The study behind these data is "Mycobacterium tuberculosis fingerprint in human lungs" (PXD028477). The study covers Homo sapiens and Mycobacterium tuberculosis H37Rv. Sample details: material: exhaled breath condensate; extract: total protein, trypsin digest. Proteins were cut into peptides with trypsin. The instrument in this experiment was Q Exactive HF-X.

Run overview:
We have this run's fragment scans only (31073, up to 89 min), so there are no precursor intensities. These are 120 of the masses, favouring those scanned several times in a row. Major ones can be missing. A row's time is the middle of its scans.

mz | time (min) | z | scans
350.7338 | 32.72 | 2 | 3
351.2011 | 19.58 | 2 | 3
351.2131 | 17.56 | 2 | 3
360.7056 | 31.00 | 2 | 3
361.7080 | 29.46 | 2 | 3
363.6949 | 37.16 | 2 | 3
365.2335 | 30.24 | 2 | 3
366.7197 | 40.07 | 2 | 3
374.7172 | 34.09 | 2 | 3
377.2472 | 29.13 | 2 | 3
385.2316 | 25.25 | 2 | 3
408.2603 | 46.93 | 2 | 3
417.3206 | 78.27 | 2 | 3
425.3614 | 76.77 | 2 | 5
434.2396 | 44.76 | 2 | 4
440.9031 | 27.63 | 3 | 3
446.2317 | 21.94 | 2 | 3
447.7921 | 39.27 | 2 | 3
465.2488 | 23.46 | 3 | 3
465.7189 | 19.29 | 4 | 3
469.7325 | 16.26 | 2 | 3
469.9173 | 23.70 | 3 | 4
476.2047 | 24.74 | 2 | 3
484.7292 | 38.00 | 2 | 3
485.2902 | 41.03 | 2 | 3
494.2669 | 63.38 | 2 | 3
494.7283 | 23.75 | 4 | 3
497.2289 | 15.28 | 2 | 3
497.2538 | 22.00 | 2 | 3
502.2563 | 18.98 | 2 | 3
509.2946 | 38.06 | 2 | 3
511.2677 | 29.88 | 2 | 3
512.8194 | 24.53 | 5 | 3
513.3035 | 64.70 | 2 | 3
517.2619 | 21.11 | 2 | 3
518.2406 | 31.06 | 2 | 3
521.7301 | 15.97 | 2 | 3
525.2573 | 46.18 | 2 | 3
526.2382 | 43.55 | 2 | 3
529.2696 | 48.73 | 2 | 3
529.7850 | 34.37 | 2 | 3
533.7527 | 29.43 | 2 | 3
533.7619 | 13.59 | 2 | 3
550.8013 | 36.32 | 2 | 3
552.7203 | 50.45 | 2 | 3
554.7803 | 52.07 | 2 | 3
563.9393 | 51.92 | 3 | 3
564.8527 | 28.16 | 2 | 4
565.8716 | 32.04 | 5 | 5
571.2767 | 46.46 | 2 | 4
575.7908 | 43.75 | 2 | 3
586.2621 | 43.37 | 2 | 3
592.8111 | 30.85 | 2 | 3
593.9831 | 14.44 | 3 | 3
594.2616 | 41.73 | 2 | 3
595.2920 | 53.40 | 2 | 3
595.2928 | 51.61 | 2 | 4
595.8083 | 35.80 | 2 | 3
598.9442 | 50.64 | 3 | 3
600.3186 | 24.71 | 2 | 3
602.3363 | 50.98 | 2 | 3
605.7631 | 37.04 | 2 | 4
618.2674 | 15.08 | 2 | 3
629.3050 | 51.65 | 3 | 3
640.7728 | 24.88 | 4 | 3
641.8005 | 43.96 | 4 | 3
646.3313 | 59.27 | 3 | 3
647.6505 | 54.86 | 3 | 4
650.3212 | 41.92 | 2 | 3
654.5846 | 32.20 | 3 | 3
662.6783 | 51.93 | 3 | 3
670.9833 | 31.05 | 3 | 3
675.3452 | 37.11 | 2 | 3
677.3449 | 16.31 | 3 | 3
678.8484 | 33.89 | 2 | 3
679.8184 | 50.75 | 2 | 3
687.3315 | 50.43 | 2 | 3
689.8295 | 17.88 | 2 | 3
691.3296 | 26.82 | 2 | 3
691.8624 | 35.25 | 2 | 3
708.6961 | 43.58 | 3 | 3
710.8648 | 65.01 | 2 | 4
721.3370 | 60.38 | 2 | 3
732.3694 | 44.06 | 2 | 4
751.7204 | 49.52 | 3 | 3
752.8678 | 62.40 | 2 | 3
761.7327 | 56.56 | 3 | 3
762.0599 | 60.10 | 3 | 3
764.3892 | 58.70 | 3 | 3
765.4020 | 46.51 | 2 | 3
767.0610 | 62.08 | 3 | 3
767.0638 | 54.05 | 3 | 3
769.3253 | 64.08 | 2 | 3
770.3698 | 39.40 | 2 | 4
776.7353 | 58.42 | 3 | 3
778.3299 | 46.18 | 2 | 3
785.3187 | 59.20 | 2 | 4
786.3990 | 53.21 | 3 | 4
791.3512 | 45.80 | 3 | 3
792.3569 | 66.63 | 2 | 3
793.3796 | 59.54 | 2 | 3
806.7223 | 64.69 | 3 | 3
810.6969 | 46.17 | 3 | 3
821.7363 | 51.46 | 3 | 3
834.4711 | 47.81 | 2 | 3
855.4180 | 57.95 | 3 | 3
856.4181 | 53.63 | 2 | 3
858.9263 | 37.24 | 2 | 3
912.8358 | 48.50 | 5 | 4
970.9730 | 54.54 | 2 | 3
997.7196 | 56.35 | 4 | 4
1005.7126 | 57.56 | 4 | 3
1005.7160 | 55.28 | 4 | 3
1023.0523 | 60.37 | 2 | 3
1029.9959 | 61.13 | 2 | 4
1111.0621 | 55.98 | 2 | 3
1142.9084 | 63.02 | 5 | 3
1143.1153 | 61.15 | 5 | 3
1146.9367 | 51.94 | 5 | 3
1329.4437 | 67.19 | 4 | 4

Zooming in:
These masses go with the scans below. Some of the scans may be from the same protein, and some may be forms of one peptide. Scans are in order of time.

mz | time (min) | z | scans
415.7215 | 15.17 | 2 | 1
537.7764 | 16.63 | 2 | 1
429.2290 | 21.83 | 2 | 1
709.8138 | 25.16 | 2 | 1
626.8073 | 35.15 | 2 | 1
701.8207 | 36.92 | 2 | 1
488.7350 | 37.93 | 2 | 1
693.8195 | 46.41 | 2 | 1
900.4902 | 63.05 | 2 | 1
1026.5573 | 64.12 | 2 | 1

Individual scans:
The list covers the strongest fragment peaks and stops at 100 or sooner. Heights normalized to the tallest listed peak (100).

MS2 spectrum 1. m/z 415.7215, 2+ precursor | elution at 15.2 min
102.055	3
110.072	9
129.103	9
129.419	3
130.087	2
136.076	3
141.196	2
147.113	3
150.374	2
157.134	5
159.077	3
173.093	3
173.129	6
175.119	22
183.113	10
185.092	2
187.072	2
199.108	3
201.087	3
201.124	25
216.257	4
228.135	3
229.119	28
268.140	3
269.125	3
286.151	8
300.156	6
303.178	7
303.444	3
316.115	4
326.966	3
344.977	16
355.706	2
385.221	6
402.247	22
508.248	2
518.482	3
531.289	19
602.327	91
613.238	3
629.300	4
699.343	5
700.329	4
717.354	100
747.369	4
Possible identities:
1. IDAEVQR (very high, 98%)
Source protein: Aminopeptidase N (pepN, L7N655, Mycobacterium tuberculosis)
Fragment ions:
102.055 → E immonium
159.077 → DA-CO internal
173.093 → AE-CO internal
175.119 → y1
187.072 → DA internal
201.087 → AE internal
201.124 → a2
228.135 → VQ internal
229.119 → b2
286.151 → y2-NH3
300.156 → b3
303.178 → y2
316.115 → DAE internal
385.221 → y3-NH3
402.247 → y3
531.289 → y4
602.327 → y5
699.343 → y6-H2O
700.329 → y6-NH3
717.354 → y6

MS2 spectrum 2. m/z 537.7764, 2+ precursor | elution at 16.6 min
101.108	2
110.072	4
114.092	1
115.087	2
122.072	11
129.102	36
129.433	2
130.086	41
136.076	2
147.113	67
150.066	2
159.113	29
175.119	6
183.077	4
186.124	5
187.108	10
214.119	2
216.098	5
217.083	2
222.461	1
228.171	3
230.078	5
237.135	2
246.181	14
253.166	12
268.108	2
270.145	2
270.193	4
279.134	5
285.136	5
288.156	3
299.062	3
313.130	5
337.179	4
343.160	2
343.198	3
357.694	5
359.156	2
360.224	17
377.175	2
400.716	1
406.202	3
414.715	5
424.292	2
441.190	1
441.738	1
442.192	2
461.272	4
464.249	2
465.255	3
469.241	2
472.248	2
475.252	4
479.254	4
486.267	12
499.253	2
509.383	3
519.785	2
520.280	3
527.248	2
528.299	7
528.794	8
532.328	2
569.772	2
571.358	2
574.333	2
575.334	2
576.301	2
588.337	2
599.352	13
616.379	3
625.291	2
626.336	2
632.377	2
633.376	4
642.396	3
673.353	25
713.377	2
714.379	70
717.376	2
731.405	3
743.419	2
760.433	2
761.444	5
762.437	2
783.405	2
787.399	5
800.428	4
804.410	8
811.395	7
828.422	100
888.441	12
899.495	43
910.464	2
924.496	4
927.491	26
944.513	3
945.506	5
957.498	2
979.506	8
Possible identities:
1. SVTNPDGSGIK (very high, 99%)
Source protein: Conserved protein (Rv0760c, I6WZD7, Mycobacterium tuberculosis)
Fragment ions:
101.108 → K immonium
129.102 → y1-H2O
130.086 → y1-NH3
147.113 → y1
159.113 → a2
187.108 → b2
270.145 → b3-H2O
288.156 → b3
337.179 → y7(2+)
461.272 → y5
499.253 → b5
527.248 → PDGSGI internal
576.301 → y6
673.353 → y7
787.399 → y8
888.441 → y9

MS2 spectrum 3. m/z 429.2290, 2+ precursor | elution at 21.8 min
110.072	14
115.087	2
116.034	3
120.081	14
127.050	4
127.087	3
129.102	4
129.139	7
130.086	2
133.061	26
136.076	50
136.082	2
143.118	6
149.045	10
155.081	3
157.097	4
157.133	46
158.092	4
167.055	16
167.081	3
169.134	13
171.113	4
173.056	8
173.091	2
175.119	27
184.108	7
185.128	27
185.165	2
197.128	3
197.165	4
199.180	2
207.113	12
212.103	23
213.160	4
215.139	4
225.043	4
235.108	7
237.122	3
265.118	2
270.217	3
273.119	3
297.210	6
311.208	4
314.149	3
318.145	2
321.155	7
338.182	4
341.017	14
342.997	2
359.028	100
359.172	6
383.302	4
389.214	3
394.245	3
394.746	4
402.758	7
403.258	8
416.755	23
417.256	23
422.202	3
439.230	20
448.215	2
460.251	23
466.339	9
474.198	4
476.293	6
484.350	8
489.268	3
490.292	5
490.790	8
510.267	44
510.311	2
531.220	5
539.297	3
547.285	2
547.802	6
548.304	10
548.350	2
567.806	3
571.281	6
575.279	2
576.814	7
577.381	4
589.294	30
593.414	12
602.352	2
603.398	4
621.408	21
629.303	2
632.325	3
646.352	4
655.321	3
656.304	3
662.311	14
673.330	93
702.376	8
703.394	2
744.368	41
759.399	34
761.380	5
Possible identities:
1. LAYATYR (very high, 99%)
Source protein: Transaldolase (tal, P9WG33, Mycobacterium tuberculosis)
Fragment ions:
136.076 → Y immonium
157.133 → a2
158.092 → y1-NH3
175.119 → y1
185.128 → b2
321.155 → y2-NH3
338.182 → y2
422.202 → y3-NH3
439.230 → y3
510.267 → y4
655.321 → y5-H2O
656.304 → y5-NH3
673.330 → y5
744.368 → y6

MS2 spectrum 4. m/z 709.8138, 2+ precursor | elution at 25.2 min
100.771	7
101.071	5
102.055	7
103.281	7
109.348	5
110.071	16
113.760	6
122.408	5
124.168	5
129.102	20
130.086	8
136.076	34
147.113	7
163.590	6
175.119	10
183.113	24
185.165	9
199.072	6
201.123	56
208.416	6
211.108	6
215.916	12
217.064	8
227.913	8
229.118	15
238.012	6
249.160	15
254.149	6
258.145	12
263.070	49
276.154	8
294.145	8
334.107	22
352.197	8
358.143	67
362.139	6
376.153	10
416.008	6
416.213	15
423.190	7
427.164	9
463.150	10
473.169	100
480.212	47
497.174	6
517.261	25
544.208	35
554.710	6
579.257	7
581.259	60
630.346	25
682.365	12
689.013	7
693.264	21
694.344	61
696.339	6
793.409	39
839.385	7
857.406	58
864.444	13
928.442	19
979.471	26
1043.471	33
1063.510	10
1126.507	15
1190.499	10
Possible identities:
1. EVM(+15.99)DAYLTGM(+15.99)EK (very high, 99%)
Source protein: Transaldolase (tal, P9WG33, Mycobacterium tuberculosis)
Fragment ions:
102.055 → a1
129.102 → y1-H2O
130.086 → y1-NH3
136.076 → Y immonium
147.113 → y1
201.123 → a2
211.108 → b2-H2O
229.118 → b2
258.145 → y2-H2O
263.070 → M(+15.99)D internal
276.154 → y2
334.107 → M(+15.99)DA internal
358.143 → b3-H2O
362.139 → VM(+15.99)D internal
376.153 → b3
416.213 → y4-CH4SO
423.190 → y3
473.169 → b4-H2O
480.212 → y4
517.261 → y5-CH4SO
544.208 → b5-H2O
581.259 → y5
630.346 → y6-CH4SO
694.344 → y6
793.409 → y7-CH4SO
857.406 → y7
864.444 → y8-CH4SO
928.442 → y8
979.471 → y9-CH4SO
1043.471 → y9
1126.507 → y10-CH4SO
1190.499 → y10

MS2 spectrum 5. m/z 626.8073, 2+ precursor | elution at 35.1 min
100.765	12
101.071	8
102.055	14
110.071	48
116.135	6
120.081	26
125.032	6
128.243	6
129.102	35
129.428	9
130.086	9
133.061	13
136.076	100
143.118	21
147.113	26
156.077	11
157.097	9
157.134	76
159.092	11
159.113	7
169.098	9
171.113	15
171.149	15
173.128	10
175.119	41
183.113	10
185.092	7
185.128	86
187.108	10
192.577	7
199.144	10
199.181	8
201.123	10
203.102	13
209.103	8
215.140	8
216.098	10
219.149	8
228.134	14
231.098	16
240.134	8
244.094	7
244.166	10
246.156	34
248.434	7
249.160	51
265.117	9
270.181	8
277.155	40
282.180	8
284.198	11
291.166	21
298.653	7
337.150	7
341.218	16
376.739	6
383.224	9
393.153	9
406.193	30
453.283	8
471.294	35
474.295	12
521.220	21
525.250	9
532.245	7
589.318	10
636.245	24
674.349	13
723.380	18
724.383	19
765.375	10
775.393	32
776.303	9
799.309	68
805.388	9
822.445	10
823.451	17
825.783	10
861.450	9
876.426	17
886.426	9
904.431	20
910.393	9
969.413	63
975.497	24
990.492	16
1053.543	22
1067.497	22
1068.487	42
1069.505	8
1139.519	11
Possible identities:
1. LAVGIYDDDGSK (very high, 99%)
Source protein: Aminopeptidase N (pepN, L7N655, Mycobacterium tuberculosis)
Fragment ions:
129.102 → y1-H2O
130.086 → y1-NH3
136.076 → Y immonium
147.113 → y1
157.134 → a2
185.128 → b2
228.134 → AVG internal
270.181 → VGI internal
284.198 → b3
291.166 → y3
341.218 → b4
406.193 → y4
521.220 → y5
636.245 → y6
799.309 → y7
969.413 → y9
1068.487 → y10
1139.519 → y11

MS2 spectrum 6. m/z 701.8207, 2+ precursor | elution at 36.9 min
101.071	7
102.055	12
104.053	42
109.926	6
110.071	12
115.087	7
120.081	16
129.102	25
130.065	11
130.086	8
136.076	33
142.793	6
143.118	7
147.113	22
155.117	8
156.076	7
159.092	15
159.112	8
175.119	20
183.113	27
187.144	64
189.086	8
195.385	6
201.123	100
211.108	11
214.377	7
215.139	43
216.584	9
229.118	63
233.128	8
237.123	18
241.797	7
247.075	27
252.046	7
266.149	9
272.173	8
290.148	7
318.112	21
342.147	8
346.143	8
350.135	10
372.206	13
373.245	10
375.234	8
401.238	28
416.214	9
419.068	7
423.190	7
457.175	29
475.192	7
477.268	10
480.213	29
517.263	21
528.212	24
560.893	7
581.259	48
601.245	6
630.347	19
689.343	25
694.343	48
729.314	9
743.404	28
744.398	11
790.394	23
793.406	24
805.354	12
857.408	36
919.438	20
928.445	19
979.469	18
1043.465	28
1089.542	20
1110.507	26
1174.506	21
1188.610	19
Against scan 4, this peptide measures about 15.99 Da lighter. Shared peaks include scan 4's y1, y3, y4, y5, y6, y7, y8 and y9. Shifted by that mass: scan 4's y10 to 1174.506.
Possible identities:
1. EVMDAYLTGM(+15.99)EK (high, 90%)
Source protein: Transaldolase (tal, P9WG33, Mycobacterium tuberculosis)
Fragment ions:
102.055 → a1
104.053 → M immonium
129.102 → y1-H2O
130.086 → y1-NH3
136.076 → Y immonium
147.113 → y1
201.123 → a2
211.108 → b2-H2O
229.118 → b2
247.075 → MD internal
318.112 → MDA internal
342.147 → b3-H2O
346.143 → VMD internal
350.135 → DAY internal
416.214 → y4-CH4SO
423.190 → y3
457.175 → b4-H2O
475.192 → b4
480.213 → y4
517.263 → y5-CH4SO
528.212 → b5-H2O
581.259 → y5
630.347 → y6-CH4SO
694.343 → y6
793.406 → y7-CH4SO
857.408 → y7
928.445 → y8
979.469 → y9-CH4SO
1043.465 → y9
1110.507 → y10-CH4SO
1174.506 → y10
Probably mixed in: TIVGLETPDSGSVK [z=2] - b2 215.139, y5 477.268, y7 689.343, y8 790.394, y9 919.438, y11 1089.542, y12 1188.610

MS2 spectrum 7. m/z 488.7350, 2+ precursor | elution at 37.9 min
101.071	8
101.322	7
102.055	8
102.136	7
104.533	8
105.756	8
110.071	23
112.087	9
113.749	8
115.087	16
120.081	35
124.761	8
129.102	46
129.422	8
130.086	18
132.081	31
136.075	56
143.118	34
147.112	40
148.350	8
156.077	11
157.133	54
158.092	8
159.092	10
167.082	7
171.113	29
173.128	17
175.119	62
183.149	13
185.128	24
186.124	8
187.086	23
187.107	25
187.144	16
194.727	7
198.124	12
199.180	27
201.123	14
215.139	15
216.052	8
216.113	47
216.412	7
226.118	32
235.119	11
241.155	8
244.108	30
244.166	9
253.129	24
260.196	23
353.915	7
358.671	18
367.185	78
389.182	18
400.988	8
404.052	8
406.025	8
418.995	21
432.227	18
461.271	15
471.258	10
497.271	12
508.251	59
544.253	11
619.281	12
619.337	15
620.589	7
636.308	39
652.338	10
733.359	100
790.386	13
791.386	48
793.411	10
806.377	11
Possible identities:
1. GWPQFADR (moderate, 65%)
Source protein: Aminopeptidase N (pepN, L7N655, Mycobacterium tuberculosis), if the peptide is right
Fragment ions:
101.071 → Q immonium
112.087 → R-NH3 immonium
120.081 → F immonium
158.092 → y1-NH3
159.092 → W immonium
175.119 → y1
216.113 → a2
244.108 → b2
358.671 → y6-NH3(2+)
367.185 → y6(2+)
508.251 → y4
619.281 → y5-NH3
636.308 → y5
733.359 → y6

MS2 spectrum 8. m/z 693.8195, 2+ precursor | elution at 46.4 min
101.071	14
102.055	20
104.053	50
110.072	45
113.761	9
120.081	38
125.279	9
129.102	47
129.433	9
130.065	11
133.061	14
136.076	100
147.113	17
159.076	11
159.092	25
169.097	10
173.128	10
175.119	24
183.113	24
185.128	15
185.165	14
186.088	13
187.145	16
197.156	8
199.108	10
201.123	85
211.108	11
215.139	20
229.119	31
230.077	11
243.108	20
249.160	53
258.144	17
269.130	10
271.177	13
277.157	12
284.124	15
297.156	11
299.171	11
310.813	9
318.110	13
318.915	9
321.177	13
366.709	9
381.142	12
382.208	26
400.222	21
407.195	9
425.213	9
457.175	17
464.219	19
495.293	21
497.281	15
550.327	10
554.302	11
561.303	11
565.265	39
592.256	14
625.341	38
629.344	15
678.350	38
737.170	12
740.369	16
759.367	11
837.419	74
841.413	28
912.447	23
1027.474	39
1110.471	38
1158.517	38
Relative to scan 6, this peptide measures about 16.00 Da lighter. Shared peaks include that scan's b2 and y1. Moved by the same mass: scan 6's y3 to 407.195, y4 to 464.219, y5 to 565.265, y6 to 678.350, y7 to 841.413.
Possible identities:
1. EVMDAYLTGMEK (very high, 99%)
Source protein: Transaldolase (tal, P9WG33, Mycobacterium tuberculosis)
Fragment ions:
102.055 → a1
104.053 → M immonium
129.102 → y1-H2O
136.076 → Y immonium
147.113 → y1
201.123 → a2
211.108 → b2-H2O
229.119 → b2
258.144 → y2-H2O
318.110 → MDA internal
407.195 → y3
457.175 → b4-H2O
464.219 → y4
565.265 → y5
678.350 → y6
841.413 → y7
912.447 → y8
1027.474 → y9
1158.517 → y10

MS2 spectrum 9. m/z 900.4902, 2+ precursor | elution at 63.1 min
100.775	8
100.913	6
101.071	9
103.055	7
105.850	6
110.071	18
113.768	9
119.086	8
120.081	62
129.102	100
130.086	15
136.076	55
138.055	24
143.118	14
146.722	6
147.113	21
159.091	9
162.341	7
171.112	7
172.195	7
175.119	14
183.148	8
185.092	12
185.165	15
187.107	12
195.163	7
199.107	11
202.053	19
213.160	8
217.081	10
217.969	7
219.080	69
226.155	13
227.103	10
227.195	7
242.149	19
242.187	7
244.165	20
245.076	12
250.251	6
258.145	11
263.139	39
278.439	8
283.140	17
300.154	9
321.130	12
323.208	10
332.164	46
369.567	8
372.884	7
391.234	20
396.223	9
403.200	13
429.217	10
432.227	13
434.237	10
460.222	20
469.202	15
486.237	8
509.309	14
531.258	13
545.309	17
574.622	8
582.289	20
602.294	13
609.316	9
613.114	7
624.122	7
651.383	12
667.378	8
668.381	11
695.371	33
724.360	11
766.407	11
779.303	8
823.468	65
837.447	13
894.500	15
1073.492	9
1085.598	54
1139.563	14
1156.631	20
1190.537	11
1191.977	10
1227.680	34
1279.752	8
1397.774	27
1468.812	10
Possible identities:
1. AM(+15.99)IAGIAAPGQGELLKPF (very high, 99%)
Source protein: Aminopeptidase N (pepN, L7N655, Mycobacterium tuberculosis)
Fragment ions:
101.071 → Q immonium
120.081 → F immonium
219.080 → b2
242.149 → IAG internal
263.139 → y2
283.140 → PGQ internal
300.154 → GEL internal
332.164 → b3
391.234 → y3
396.223 → b5-CH4SO
403.200 → b4
432.227 → a5
460.222 → b5
469.202 → PGQGE internal
509.309 → b6-CH4SO
582.289 → PGQGEL internal
651.383 → b8-CH4SO
1085.598 → y10
1156.631 → y11
1227.680 → y12
1397.774 → y14
1468.812 → y15

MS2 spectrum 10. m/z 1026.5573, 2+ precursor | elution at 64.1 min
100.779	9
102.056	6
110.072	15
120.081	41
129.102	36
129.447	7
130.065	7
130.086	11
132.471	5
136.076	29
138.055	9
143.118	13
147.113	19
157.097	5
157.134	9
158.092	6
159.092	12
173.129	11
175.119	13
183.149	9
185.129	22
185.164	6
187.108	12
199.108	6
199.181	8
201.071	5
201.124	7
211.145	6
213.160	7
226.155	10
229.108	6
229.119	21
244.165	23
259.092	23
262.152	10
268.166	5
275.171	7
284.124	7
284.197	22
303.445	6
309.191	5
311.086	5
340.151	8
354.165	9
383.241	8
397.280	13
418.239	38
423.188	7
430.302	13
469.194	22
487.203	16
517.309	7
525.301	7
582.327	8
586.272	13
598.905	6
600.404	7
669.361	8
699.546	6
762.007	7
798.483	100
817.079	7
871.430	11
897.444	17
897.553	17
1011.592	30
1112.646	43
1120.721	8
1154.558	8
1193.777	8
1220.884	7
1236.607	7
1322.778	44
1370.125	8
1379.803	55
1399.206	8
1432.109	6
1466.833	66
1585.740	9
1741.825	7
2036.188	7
Possible identities:
1. EELDVSGPITNVPALVGVSR (very high, 99%)
Source protein: Aminopeptidase N (pepN, L7N655, Mycobacterium tuberculosis)
Fragment ions:
102.056 → a1
129.102 → VG-CO internal
157.097 → VG internal
157.134 → AL-CO internal
158.092 → y1-NH3
175.119 → y1
183.149 → PI-CO internal
185.129 → AL internal
185.164 → LV-CO internal
187.108 → VS internal
201.124 → LD-CO internal
211.145 → PI internal
213.160 → LV internal
229.119 → LD internal
259.092 → b2
262.152 → y2
268.166 → GPI internal
284.197 → ALV internal
354.165 → b3-H2O
418.239 → y4
469.194 → b4-H2O
487.203 → b4
517.309 → y5
525.301 → PITNV internal
586.272 → b5
798.483 → y8
897.553 → y9
1011.592 → y10
1112.646 → y11
1236.607 → b12-H2O
1322.778 → y13
1379.803 → y14
1466.833 → y15

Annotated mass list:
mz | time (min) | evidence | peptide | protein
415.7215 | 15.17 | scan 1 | IDAEVQR | pepN
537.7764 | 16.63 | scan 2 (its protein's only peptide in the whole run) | SVTNPDGSGIK | Conserved protein (I6WZD7) (rests on one peptide)
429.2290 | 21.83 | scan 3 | LAYATYR | tal
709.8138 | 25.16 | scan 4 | EVM(+15.99)DAYLTGM(+15.99)EK | tal
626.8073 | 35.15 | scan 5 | LAVGIYDDDGSK | pepN
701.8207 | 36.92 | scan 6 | EVMDAYLTGM(+15.99)EK | tal
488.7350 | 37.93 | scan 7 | GWPQFADR (uncertain) | pepN, if the peptide is right
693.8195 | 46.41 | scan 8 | EVMDAYLTGMEK | tal
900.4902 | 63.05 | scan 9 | AM(+15.99)IAGIAAPGQGELLKPF | pepN
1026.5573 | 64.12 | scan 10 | EELDVSGPITNVPALVGVSR | pepN

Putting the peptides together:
- Scans 1, 5, 9 and 10: 4 peptides of Aminopeptidase N (pepN, L7N655, Mycobacterium tuberculosis). These scans cover residues 487-498, 509-528, 717-723 and 766-783 of its 861 residues. Scan 7 may belong here too.
- Scans 3, 4, 6 and 8: 2 peptides of Transaldolase (tal, P9WG33, Mycobacterium tuberculosis). These scans cover residues 177-188 and 240-246 of its 373 residues.